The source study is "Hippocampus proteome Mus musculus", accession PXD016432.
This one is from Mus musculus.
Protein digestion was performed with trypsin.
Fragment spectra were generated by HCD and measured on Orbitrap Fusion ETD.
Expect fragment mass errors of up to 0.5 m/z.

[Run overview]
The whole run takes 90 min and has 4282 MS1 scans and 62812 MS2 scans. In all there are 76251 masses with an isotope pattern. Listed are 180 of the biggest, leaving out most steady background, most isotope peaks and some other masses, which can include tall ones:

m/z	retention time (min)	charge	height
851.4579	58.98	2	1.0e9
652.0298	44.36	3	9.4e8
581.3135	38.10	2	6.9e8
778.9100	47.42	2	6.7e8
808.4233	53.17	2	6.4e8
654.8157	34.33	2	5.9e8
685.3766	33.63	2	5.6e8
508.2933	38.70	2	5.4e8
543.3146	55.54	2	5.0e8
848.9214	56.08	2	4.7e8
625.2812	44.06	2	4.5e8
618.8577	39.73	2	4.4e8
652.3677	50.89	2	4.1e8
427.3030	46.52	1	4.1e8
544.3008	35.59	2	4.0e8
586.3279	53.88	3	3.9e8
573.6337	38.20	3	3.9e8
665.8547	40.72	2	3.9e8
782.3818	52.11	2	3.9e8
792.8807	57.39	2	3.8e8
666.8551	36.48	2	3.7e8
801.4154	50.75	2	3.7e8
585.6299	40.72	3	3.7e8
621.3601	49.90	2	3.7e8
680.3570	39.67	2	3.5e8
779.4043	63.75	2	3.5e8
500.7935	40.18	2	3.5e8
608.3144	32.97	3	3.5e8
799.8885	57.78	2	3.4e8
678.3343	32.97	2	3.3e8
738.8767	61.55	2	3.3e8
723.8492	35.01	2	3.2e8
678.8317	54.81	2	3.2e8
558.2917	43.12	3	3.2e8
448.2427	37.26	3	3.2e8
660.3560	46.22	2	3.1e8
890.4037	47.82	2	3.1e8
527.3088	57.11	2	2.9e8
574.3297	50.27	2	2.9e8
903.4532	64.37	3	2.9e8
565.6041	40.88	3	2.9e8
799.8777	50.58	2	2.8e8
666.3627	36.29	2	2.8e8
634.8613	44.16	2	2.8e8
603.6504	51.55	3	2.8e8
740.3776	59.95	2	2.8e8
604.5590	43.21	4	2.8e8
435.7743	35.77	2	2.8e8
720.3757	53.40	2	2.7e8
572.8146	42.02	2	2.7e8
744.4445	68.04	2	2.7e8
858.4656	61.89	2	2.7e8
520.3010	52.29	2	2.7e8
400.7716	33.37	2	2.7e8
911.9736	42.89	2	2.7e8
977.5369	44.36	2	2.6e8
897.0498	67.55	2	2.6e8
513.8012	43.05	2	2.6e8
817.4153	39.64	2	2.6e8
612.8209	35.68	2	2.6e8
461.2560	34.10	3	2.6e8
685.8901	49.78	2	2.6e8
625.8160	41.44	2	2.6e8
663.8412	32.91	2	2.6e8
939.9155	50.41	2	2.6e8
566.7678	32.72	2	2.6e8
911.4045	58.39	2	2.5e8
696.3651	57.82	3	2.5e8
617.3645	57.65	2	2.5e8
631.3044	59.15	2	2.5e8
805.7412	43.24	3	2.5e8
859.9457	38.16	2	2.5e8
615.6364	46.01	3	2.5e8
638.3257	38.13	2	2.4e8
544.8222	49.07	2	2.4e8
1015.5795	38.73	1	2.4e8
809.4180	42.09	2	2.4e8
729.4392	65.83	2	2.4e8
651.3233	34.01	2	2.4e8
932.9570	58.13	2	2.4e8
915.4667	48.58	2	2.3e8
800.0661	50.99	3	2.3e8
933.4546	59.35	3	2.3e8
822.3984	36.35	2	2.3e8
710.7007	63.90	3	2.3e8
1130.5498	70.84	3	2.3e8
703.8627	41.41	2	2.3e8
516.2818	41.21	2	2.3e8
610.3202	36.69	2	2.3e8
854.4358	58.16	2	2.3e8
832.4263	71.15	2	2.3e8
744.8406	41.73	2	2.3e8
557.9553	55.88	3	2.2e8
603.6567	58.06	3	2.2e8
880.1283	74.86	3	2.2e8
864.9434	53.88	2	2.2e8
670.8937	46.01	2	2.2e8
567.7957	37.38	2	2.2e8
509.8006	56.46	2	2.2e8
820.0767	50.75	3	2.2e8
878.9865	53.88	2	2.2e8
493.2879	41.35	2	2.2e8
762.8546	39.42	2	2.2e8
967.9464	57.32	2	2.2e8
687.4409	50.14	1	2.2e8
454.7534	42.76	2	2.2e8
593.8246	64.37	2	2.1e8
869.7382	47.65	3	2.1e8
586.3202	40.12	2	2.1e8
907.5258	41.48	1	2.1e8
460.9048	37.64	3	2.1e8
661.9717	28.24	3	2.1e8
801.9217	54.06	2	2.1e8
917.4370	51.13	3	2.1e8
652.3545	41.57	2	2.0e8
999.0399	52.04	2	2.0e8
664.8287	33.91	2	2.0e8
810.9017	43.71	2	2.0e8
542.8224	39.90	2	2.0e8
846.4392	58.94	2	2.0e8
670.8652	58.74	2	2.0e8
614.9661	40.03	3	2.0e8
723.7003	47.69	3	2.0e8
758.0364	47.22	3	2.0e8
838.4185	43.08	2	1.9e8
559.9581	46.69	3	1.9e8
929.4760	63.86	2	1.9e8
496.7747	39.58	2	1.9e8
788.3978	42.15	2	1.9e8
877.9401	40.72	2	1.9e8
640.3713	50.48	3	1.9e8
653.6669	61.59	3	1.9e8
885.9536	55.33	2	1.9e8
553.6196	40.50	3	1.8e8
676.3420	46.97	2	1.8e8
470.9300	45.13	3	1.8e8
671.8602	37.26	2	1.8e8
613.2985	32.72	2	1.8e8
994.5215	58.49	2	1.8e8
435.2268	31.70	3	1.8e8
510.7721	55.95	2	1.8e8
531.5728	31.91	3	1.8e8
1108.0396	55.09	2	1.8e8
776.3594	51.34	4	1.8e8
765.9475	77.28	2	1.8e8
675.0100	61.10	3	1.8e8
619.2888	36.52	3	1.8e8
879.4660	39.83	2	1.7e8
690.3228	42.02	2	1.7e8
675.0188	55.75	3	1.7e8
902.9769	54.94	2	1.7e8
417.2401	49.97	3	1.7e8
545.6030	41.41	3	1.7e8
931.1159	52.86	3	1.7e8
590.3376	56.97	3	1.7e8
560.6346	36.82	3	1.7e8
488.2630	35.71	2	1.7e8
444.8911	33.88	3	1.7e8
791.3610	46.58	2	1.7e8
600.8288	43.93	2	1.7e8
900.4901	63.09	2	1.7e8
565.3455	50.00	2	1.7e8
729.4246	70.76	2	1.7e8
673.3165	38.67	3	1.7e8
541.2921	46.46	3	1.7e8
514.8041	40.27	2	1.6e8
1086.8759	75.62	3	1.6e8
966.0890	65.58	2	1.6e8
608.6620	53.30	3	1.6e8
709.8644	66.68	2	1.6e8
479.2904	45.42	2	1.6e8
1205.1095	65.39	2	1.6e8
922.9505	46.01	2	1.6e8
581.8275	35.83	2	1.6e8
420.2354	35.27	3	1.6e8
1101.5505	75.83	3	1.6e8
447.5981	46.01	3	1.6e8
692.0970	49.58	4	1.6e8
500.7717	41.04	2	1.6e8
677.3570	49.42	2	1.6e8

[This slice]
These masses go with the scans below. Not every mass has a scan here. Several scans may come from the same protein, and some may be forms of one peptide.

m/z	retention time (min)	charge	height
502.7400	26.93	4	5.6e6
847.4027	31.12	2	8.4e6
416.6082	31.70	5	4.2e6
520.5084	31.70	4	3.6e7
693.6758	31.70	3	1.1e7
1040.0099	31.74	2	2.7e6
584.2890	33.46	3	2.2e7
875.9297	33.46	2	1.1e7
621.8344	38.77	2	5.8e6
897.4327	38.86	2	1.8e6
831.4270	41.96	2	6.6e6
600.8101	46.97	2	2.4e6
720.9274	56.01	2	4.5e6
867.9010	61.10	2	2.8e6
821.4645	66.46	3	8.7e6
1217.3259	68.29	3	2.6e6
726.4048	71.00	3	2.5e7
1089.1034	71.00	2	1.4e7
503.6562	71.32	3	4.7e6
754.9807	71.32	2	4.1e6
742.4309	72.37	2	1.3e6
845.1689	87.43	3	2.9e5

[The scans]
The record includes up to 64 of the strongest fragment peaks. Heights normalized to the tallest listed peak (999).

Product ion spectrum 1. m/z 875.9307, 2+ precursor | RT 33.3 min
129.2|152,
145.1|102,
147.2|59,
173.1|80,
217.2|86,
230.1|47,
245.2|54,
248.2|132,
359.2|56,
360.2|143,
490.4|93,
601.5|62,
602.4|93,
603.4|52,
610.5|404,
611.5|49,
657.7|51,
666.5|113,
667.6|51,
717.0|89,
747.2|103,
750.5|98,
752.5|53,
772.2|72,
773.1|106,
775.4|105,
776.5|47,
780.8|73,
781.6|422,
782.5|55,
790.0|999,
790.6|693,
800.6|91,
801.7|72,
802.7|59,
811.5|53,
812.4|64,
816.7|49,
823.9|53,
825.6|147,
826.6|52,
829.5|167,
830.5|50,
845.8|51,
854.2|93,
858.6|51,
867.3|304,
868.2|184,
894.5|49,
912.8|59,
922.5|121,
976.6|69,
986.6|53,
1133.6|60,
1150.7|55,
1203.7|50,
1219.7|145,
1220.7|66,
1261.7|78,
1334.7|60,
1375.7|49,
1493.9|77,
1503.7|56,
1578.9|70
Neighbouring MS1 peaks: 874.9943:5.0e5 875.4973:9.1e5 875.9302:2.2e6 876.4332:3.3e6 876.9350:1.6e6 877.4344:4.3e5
Likeliest peptide: TAPFDSRFPNQNQTK (confidence 99%)
Identified fragments: 147.2 y1; 248.2 y2; 490.4 y4; 829.5 y7; 976.6 y8; 1219.7 y10; 610.5 y10^2+; 1334.7 y11; 1578.9 y13; 790.0 y13^2+; 825.6 y14^2+; 173.1 b2; 775.4 b7; 922.5 b8; 1133.6 b10; 1261.7 b11; 1375.7 b12; 1503.7 b13; 752.5 b13^2+; 129.2 y1-H2O; 230.1 y2-H2O; 359.2 y3-NH3; 811.5 y7-H2O; 812.4 y7-NH3; 145.1 a2; 894.5 a8; 867.3 precursor-H2O^2+; 776.5 b7 iso1; 830.5 y7 iso1; 1220.7 y10 iso1

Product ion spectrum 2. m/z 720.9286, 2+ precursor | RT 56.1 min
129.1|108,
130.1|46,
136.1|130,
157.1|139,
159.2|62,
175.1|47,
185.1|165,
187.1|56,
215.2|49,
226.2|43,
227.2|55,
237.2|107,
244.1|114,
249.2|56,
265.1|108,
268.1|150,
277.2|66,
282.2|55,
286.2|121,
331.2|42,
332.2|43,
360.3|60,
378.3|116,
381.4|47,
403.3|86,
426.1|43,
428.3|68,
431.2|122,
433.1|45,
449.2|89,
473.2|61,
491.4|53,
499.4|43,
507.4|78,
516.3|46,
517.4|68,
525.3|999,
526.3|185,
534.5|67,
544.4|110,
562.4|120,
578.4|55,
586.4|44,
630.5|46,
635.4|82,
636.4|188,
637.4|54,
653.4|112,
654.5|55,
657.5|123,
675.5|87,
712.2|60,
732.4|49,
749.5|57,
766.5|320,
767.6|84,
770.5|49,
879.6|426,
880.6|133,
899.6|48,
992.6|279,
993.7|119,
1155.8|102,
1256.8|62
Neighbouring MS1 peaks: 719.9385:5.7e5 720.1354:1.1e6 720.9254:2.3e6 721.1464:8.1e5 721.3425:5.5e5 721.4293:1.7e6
Likeliest peptide: ALTYLLLQPPSPK (confidence 99%)
Identified fragments: 244.1 y2; 331.2 y3; 428.3 y4; 525.3 y5; 653.4 y6; 766.5 y7; 879.6 y8; 992.6 y9; 1155.8 y10; 578.4 y10^2+; 1256.8 y11; 185.1 b2; 286.2 b3; 449.2 b4; 562.4 b5; 675.5 b6; 129.1 y1-H2O; 226.2 y2-H2O; 227.2 y2-NH3; 635.4 y6-H2O; 636.4 y6-NH3; 749.5 y7-NH3; 268.1 b3-H2O; 431.2 b4-H2O; 544.4 b5-H2O; 770.5 b7-H2O; 899.6 b8-NH3; 157.1 a2; 534.5 a5; 136.1 immonium Y; 526.3 y5 iso1; 637.4 y6-NH3 iso1; 654.5 y6 iso1; 767.6 y7 iso1; 880.6 y8 iso1; 993.7 y9 iso1

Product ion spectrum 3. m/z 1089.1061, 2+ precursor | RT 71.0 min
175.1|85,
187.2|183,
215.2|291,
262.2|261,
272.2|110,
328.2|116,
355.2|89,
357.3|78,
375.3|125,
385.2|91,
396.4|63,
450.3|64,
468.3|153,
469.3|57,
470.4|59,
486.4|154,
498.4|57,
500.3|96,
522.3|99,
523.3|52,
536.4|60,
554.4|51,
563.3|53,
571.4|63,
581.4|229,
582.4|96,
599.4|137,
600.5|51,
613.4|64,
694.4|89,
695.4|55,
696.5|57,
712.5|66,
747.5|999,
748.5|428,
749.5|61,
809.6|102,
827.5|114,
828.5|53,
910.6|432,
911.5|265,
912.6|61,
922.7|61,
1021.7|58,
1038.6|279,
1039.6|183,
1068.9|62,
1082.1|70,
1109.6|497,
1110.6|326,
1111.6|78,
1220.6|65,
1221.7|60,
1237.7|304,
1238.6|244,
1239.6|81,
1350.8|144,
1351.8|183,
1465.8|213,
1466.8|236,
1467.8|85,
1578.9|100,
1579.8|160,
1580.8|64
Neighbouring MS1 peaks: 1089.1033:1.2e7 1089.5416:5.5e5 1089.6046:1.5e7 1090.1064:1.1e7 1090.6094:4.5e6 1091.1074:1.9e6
Likeliest peptide: TLLTGLLDLQAQYPQFISR (confidence 99%)
Identified fragments: 175.1 y1; 262.2 y2; 375.3 y3; 522.3 y4; 747.5 y6; 910.6 y7; 1038.6 y8; 1109.6 y9; 1237.7 y10; 1350.8 y11; 1465.8 y12; 1578.9 y13; 215.2 b2; 328.2 b3; 486.4 b5; 599.4 b6; 712.5 b7; 827.5 b8; 1068.9 b10; 357.3 y3-H2O; 1021.7 y8-NH3; 1220.6 y10-NH3; 468.3 b5-H2O; 581.4 b6-H2O; 694.4 b7-H2O; 809.6 b8-H2O; 922.7 b9-H2O; 187.2 a2; 571.4 a6; 582.4 b6-H2O iso1; 600.5 b6 iso1; 748.5 y6 iso1; 828.5 b8 iso1; 911.5 y7 iso1; 1039.6 y8 iso1; 1110.6 y9 iso1; 1221.7 y10-NH3 iso1; 1238.6 y10 iso1; 1466.8 y12 iso1

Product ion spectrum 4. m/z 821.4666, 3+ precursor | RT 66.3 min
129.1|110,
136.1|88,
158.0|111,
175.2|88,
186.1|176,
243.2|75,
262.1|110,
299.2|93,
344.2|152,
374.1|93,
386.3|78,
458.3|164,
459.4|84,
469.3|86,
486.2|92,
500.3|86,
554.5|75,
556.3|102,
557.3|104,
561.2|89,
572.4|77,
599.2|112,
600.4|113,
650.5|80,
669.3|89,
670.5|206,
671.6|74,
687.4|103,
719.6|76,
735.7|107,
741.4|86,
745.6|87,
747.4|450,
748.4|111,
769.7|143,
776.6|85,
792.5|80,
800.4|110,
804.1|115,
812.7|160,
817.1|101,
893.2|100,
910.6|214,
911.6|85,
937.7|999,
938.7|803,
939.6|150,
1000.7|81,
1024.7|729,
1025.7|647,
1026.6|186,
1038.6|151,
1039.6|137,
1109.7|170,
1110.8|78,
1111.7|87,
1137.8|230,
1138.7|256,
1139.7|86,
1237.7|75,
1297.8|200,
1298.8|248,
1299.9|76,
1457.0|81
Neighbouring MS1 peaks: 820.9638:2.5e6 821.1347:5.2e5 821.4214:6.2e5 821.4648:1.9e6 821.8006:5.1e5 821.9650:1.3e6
Likeliest peptide: VGKTLLTGLLDLQAQYPQFISR isolated at M+1 (confidence 90%)
Identified fragments: 175.2 y1; 262.1 y2; 650.5 y5; 747.4 y6; 910.6 y7; 1038.6 y8; 1109.7 y9; 1237.7 y10; 386.3 b4; 1111.7 b11; 556.3 b11^2+; 776.6 b15^2+; 129.1 a2; 136.1 immonium Y; 748.4 y6 iso1; 911.6 y7 iso1; 1110.8 y9 iso1

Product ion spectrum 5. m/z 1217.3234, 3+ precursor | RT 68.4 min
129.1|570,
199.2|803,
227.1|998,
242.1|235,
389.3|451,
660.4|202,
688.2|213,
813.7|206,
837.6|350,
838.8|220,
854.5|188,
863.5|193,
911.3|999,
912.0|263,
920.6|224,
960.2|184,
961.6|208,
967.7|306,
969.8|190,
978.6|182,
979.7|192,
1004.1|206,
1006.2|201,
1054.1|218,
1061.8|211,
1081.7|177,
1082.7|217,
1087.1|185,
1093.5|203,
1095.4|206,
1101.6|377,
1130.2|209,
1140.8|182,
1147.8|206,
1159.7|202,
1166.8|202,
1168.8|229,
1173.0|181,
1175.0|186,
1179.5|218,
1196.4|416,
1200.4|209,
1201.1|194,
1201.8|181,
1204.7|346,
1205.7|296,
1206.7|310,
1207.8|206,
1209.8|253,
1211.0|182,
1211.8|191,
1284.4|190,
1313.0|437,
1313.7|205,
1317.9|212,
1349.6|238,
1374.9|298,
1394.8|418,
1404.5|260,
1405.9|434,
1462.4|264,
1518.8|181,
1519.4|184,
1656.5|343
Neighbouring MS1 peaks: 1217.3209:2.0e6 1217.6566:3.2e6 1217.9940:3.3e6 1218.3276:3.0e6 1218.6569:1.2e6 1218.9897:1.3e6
Likeliest peptide: LIISSDYAYGATGHPGIIPPHATLVFDVELLKLE (confidence 90%)
Identified fragments: 389.3 y3; 1204.7 y10; 1317.9 y11; 911.3 y16^2+; 967.7 y17^2+; 1101.6 y20^2+; 1284.4 y24^2+; 1313.0 y25^2+; 227.1 b2; 863.5 b8; 1404.5 b27^2+; 969.8 b28^3+; 199.2 a2; 1205.7 y10 iso1

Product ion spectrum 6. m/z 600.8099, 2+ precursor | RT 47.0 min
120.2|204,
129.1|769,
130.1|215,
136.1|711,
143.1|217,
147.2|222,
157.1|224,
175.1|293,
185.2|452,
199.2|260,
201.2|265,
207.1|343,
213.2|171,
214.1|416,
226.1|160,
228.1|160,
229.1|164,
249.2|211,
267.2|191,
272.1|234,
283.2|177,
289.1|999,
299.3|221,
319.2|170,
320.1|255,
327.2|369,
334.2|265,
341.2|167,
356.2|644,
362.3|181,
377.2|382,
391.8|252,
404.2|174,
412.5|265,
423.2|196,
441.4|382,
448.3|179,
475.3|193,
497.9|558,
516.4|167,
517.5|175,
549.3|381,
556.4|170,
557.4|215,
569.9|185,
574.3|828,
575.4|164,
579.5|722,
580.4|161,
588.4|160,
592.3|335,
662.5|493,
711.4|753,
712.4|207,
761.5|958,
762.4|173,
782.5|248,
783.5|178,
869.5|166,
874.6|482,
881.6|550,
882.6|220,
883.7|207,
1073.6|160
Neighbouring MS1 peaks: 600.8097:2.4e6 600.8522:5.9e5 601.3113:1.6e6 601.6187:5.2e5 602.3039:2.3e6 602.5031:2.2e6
Likeliest peptide: [Carbamyl]-YLGLHGLDNR (confidence 90%)
Identified fragments: 175.1 y1; 289.1 y2; 404.2 y3; 517.5 y4; 574.3 y5; 711.4 y6; 356.2 y6^2+; 881.6 y8; 441.4 y8^2+; 497.9 y9^2+; 207.1 b1; 320.1 b2; 377.2 b3; 157.1 y1-H2O; 272.1 y2-NH3; 556.4 y5-H2O; 136.1 immonium Y; 575.4 y5 iso1; 712.4 y6 iso1; 882.6 y8 iso1

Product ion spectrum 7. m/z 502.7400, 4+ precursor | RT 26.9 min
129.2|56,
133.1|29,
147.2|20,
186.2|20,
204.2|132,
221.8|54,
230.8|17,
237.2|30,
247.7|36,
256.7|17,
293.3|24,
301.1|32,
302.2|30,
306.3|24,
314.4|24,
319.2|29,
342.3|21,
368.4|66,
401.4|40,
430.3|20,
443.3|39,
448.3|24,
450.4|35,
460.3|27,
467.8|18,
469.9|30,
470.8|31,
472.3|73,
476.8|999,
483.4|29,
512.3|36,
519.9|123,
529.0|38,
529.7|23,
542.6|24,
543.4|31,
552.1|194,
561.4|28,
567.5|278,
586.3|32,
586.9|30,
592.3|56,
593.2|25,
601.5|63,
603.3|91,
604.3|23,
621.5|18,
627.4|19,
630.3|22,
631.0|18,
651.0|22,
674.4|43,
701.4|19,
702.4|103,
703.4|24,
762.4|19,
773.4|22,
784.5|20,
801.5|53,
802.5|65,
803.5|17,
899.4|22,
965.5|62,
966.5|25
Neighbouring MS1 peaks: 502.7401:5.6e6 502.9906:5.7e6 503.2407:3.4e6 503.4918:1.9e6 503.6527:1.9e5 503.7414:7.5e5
Likeliest peptide: RGQTC[Carbamidomethyl]VVHYTGM[Carbamidomethyl]LEDGK (confidence 75%); RGQTC[Carbamidomethyl]VVH[Carbamidomethyl]YTGMLEDGK (confidence 10%); none of these (confidence 15%)
Identified fragments under the best match: 204.2 y2; 319.2 y3; 448.3 y4; 561.4 y5; 342.3 b3; 443.3 b4; 603.3 b5; 702.4 b6; 801.5 b7; 469.9 b8^2+; 630.3 b11^2+; 430.3 y4-H2O; 586.3 b5-NH3; 784.5 b7-NH3

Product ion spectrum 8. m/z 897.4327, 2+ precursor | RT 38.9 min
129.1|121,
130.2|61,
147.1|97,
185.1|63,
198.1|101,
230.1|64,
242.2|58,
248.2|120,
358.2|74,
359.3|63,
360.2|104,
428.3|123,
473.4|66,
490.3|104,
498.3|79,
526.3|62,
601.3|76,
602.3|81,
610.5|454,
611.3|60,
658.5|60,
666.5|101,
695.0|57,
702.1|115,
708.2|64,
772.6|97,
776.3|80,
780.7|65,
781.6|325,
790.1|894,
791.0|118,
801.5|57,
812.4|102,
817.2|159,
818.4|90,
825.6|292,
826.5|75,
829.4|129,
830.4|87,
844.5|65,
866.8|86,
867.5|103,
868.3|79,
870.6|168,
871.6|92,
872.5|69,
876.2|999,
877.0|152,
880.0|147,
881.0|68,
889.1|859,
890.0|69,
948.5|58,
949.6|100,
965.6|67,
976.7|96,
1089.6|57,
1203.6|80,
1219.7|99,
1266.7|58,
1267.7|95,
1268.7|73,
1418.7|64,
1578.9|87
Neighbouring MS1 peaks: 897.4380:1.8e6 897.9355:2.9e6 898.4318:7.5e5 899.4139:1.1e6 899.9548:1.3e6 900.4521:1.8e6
Relative to scan 1, the neutral mass is about 43.00 Da heavier. Shared peaks include that scan's y4, y7, y8, y10, y10^2+, y13, y13^2+ and y14^2+. Shifted by that mass: that scan's b8 to 965.6, b12 to 1418.7.
Likeliest peptide: [Carbamyl]-TAPFDSRFPNQNQTK (confidence 90%)
Identified fragments: 147.1 y1; 248.2 y2; 490.3 y4; 829.4 y7; 976.7 y8; 1219.7 y10; 610.5 y10^2+; 1578.9 y13; 790.1 y13^2+; 825.6 y14^2+; 965.6 b8; 1418.7 b12; 129.1 y1-H2O; 230.1 y2-H2O; 358.2 y3-H2O; 473.4 y4-NH3; 812.4 y7-NH3; 198.1 b2-H2O; 801.5 b7-NH3; 948.5 b8-NH3; 830.4 y7 iso1

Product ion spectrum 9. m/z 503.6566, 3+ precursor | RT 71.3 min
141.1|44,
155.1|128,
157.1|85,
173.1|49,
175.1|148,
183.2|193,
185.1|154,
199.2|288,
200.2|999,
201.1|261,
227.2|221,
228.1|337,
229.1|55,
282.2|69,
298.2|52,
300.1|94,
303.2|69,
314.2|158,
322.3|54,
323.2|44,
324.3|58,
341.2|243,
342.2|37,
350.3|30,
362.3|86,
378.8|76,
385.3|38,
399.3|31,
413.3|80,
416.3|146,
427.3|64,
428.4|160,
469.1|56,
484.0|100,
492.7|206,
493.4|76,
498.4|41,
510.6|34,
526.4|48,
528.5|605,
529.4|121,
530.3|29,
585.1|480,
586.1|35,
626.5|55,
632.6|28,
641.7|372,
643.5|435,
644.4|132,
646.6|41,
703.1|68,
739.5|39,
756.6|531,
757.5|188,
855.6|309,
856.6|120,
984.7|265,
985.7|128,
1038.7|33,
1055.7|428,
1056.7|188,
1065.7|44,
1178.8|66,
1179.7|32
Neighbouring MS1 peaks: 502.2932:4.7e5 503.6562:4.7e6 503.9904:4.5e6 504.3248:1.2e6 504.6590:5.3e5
Likeliest peptide: NLLLAEVINIIKR (confidence 99%)
Identified fragments: 175.1 y1; 303.2 y2; 416.3 y3; 529.4 y4; 643.5 y5; 322.3 y5^2+; 756.6 y6; 378.8 y6^2+; 855.6 y7; 428.4 y7^2+; 984.7 y8; 492.7 y8^2+; 1055.7 y9; 528.5 y9^2+; 585.1 y10^2+; 641.7 y11^2+; 228.1 b2; 341.2 b3; 157.1 y1-H2O; 399.3 y3-NH3; 739.5 y6-NH3; 484.0 y8-H2O^2+; 1038.7 y9-NH3; 632.6 y11-H2O^2+; 324.3 b3-NH3; 200.2 a2; 530.3 y4 iso1; 644.4 y5 iso1; 757.5 y6 iso1; 856.6 y7 iso1; 985.7 y8 iso1; 1056.7 y9 iso1

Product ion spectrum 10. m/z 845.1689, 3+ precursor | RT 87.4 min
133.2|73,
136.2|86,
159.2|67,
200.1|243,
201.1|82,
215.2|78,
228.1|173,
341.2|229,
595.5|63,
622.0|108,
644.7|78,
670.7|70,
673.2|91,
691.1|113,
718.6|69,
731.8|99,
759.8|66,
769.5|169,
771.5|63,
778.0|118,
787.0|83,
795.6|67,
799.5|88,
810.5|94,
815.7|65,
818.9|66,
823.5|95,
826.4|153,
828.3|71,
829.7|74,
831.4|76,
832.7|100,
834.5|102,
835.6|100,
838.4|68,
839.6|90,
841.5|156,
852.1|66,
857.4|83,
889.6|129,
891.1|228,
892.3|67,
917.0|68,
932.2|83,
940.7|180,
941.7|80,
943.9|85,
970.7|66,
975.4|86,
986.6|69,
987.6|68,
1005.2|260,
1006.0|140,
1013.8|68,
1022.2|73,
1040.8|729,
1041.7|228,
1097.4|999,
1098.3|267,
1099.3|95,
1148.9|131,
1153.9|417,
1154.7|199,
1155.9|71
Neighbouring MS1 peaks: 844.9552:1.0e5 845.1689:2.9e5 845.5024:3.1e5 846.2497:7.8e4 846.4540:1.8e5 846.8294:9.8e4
Relative to scan 9, the neutral mass is about 1024.54 Da heavier. Recurring here: scan 9's b2 and b3. Moved by the same mass, divided by the ion's charge: scan 9's y5^2+ to 834.5 (y14^2+ here), y6^2+ to 891.1 (y15^2+ here), y7^2+ to 940.7 (y16^2+ here), y8^2+ to 1005.2 (y17^2+ here), y9^2+ to 1040.8 (y18^2+ here).
Likeliest peptide: NLLLAEVINIIKREDLLNNVAR (confidence 90%)
Identified fragments: 799.5 y7; 834.5 y14^2+; 891.1 y15^2+; 940.7 y16^2+; 1005.2 y17^2+; 670.7 y17^3+; 1040.8 y18^2+; 1097.4 y19^2+; 1153.9 y20^2+; 228.1 b2; 341.2 b3; 810.5 b14^2+; 200.1 a2

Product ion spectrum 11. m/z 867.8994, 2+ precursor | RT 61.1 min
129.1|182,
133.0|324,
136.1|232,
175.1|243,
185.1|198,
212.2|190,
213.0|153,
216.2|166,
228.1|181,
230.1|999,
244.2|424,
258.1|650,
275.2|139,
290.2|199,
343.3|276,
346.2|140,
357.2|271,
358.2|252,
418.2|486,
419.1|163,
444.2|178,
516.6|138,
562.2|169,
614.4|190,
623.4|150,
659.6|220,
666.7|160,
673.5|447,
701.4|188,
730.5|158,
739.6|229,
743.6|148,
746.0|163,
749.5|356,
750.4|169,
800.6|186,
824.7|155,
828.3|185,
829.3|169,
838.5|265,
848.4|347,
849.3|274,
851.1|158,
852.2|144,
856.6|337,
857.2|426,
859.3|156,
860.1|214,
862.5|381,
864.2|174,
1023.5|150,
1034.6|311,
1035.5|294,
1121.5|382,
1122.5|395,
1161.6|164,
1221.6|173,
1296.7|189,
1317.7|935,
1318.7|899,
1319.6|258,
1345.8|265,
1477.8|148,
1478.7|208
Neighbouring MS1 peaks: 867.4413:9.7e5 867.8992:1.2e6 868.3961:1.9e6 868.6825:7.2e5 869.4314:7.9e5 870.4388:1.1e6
Likeliest peptide: [Carbamidomethyl]-SLC[Carbamidomethyl]PVSWVSAWDDR (confidence 70%); none of these (confidence 30%)
Identified fragments: 175.1 y1; 290.2 y2; 749.5 y6; 848.4 y7; 1034.6 y8; 1121.5 y9; 1317.7 y11; 659.6 y11^2+; 1477.8 y12; 739.6 y12^2+; 258.1 b2; 418.2 b3; 614.4 b5; 701.4 b6; 230.1 a2; 859.3 precursor-H2O^2+; 419.1 b3 iso1; 750.4 y6 iso1; 1318.7 y11 iso1

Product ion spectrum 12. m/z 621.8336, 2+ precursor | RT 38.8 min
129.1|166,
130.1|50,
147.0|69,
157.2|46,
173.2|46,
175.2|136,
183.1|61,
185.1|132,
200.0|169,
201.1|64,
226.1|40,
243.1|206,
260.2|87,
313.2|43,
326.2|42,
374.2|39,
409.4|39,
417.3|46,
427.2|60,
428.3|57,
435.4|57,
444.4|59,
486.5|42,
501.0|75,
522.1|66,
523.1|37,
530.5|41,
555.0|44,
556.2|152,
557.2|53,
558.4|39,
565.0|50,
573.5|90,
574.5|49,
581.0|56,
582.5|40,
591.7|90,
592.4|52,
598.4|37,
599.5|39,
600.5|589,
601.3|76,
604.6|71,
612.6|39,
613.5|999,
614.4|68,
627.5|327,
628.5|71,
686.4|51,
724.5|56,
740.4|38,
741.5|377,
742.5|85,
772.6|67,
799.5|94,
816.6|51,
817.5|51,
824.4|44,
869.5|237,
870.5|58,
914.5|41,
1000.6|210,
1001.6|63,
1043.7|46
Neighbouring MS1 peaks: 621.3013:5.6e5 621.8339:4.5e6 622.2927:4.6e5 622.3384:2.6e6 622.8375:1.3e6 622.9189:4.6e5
Likeliest peptide: [Carbamyl]-REDLLNNVAR (confidence 85%); none of these (confidence 15%)
Identified fragments: 175.2 y1; 573.5 y5; 686.4 y6; 799.5 y7; 914.5 y8; 200.0 b1; 444.4 b3; 157.2 y1-H2O; 556.2 y5-NH3; 427.2 b3-NH3

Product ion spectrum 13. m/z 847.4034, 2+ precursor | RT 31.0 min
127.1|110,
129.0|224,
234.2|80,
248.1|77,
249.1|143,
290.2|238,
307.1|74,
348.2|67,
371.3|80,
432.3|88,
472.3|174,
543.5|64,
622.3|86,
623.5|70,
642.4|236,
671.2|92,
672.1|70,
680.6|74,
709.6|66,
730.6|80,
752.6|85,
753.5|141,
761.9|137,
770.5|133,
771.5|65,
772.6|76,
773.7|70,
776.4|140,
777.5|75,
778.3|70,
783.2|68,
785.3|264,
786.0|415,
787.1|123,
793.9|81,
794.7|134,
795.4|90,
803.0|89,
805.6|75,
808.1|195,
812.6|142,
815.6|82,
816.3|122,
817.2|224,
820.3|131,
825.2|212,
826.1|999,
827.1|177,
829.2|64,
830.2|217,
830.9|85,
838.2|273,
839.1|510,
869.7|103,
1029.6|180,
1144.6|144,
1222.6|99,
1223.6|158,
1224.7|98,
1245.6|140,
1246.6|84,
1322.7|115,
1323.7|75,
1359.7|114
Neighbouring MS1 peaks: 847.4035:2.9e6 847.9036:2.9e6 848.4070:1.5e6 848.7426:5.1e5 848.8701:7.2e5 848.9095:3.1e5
Likeliest peptide: [Carbamyl]-KYNTDC[Carbamidomethyl]VQGLTHSK (confidence 25%); K[Carbamyl]YNTDC[Carbamidomethyl]VQGLTHSK (confidence 15%); none of these (confidence 60%)
Identified fragments under the best match: 234.2 y2; 371.3 y3; 472.3 y4; 642.4 y6; 770.5 y7; 869.7 y8; 1029.6 y9; 1144.6 y10; 1245.6 y11; 623.5 y11^2+; 1359.7 y12; 680.6 y12^2+; 761.9 y13^2+; 1222.6 b10; 1323.7 b11; 432.3 b3-NH3; 307.1 a2; 771.5 y7 iso1; 1246.6 y11 iso1

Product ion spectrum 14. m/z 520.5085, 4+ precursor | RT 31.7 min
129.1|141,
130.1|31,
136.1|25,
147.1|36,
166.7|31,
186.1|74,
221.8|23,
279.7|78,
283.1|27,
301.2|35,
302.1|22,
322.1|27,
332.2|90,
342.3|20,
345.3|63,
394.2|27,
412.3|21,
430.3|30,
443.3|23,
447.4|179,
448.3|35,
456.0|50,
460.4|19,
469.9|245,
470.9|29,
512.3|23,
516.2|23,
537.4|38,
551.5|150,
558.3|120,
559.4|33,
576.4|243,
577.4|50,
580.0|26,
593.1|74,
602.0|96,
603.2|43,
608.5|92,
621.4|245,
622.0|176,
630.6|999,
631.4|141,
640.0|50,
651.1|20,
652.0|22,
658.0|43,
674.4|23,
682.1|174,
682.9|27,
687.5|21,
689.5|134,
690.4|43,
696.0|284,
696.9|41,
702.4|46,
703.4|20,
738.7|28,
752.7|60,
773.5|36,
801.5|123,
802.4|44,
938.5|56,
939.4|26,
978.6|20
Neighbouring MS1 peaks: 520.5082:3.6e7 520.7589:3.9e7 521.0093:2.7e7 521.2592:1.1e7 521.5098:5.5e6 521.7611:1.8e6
Likeliest peptide: RGQTC[Carbamidomethyl]VVHYTGMLEDGKK (confidence 99%)
Identified fragments: 147.1 y1; 332.2 y3; 166.7 y3^2+; 447.4 y4; 576.4 y5; 689.5 y6; 345.3 y6^2+; 978.6 y9; 640.0 y11^2+; 342.3 b3; 443.3 b4; 702.4 b6; 801.5 b7; 938.5 b8; 469.9 b8^2+; 551.5 b9^2+; 602.0 b10^2+; 630.6 b11^2+; 696.0 b12^2+; 558.3 y5-H2O; 621.4 b11-H2O^2+; 186.1 a2; 773.5 a7; 129.1 y1-H2O or a1; 136.1 immonium Y; 448.3 y4 iso1; 577.4 y5 iso1; 690.4 y6 iso1; 703.4 b6 iso1; 939.4 b8 iso1

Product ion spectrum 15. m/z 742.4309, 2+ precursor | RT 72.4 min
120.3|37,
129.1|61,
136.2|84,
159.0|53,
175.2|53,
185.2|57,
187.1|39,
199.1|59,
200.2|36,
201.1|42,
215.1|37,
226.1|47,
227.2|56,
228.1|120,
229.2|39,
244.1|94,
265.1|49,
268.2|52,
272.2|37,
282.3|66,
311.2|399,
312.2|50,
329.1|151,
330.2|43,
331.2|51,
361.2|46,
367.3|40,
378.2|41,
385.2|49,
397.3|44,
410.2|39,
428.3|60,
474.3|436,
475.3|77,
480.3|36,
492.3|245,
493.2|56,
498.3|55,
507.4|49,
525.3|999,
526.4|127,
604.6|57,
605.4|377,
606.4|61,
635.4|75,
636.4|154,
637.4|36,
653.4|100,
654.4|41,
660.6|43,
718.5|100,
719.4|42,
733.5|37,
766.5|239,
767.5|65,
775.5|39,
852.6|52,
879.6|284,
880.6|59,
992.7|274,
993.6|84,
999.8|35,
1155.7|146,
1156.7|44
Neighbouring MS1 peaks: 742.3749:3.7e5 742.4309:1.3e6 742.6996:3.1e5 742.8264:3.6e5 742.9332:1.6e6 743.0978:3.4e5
Against scan 2, this peptide measures about 43.00 Da heavier. Recurring here: that scan's y3, y4, y5, y6, y7, y8, y9 and y10. Moved by the same mass: scan 2's b2 to 228.1, b3 to 329.1, b4 to 492.3, b5 to 605.4, b6 to 718.5.
Likeliest peptide: [Carbamyl]-ALTYLLLQPPSPK (confidence 90%)
Identified fragments: 244.1 y2; 331.2 y3; 428.3 y4; 525.3 y5; 653.4 y6; 766.5 y7; 879.6 y8; 992.7 y9; 1155.7 y10; 228.1 b2; 329.1 b3; 492.3 b4; 605.4 b5; 718.5 b6; 129.1 y1-H2O; 226.1 y2-H2O; 227.2 y2-NH3; 410.2 y4-H2O; 507.4 y5-H2O; 635.4 y6-H2O; 636.4 y6-NH3; 311.2 b3-H2O; 474.3 b4-H2O; 733.5 precursor-H2O^2+; 136.2 immonium Y; 475.3 b4-H2O iso1; 493.2 b4 iso1; 526.4 y5 iso1; 606.4 b5 iso1; 637.4 y6-NH3 iso1; 654.4 y6 iso1; 719.4 b6 iso1; 767.5 y7 iso1; 880.6 y8 iso1; 993.6 y9 iso1; 1156.7 y10 iso1

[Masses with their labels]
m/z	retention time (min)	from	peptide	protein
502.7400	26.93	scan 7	RGQTC[Carbamidomethyl]VVHYTGM[Carbamidomethyl]LEDGK (site uncertain)	Fkbp1a
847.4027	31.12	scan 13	[Carbamyl]-KYNTDC[Carbamidomethyl]VQGLTHSK (only a guess)	Atp1a3, if the peptide is right
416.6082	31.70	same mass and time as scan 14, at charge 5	RGQTC[Carbamidomethyl]VVHYTGMLEDGKK	Fkbp1a
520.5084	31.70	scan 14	RGQTC[Carbamidomethyl]VVHYTGMLEDGKK	Fkbp1a
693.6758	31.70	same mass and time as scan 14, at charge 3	RGQTC[Carbamidomethyl]VVHYTGMLEDGKK	Fkbp1a
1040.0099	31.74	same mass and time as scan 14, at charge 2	RGQTC[Carbamidomethyl]VVHYTGMLEDGKK	Fkbp1a
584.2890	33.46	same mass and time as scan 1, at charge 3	TAPFDSRFPNQNQTK	Cox6b1
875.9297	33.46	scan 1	TAPFDSRFPNQNQTK	Cox6b1
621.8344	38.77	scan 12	[Carbamyl]-REDLLNNVAR	Abat
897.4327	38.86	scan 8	[Carbamyl]-TAPFDSRFPNQNQTK	Cox6b1
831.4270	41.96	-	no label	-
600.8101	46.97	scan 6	[Carbamyl]-YLGLHGLDNR	Dpp6
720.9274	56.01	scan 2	ALTYLLLQPPSPK	Wdr7
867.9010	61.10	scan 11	[Carbamidomethyl]-SLC[Carbamidomethyl]PVSWVSAWDDR (uncertain)	Cox6b1, if the peptide is right
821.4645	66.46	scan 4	VGKTLLTGLLDLQAQYPQFISR isolated at M+1	Abat
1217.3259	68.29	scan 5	LIISSDYAYGATGHPGIIPPHATLVFDVELLKLE	Fkbp1a
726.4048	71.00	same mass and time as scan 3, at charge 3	TLLTGLLDLQAQYPQFISR	Abat
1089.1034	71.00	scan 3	TLLTGLLDLQAQYPQFISR	Abat
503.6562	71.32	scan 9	NLLLAEVINIIKR	Abat
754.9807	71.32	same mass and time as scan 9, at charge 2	NLLLAEVINIIKR	Abat
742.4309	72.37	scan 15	[Carbamyl]-ALTYLLLQPPSPK	Wdr7
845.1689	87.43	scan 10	NLLLAEVINIIKREDLLNNVAR	Abat

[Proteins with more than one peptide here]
- Scans 3, 4, 9, 10 and 12: 5 peptides of 4-aminobutyrate aminotransferase, mitochondrial (Abat, P61922). These scans cover residues 389-432 of its 500 residues.
- Scans 5, 7 and 14: 3 peptides of Peptidyl-prolyl cis-trans isomerase FKBP1A (Fkbp1a, P26883). These scans cover residues 19-36 and 75-108 of its 108 residues.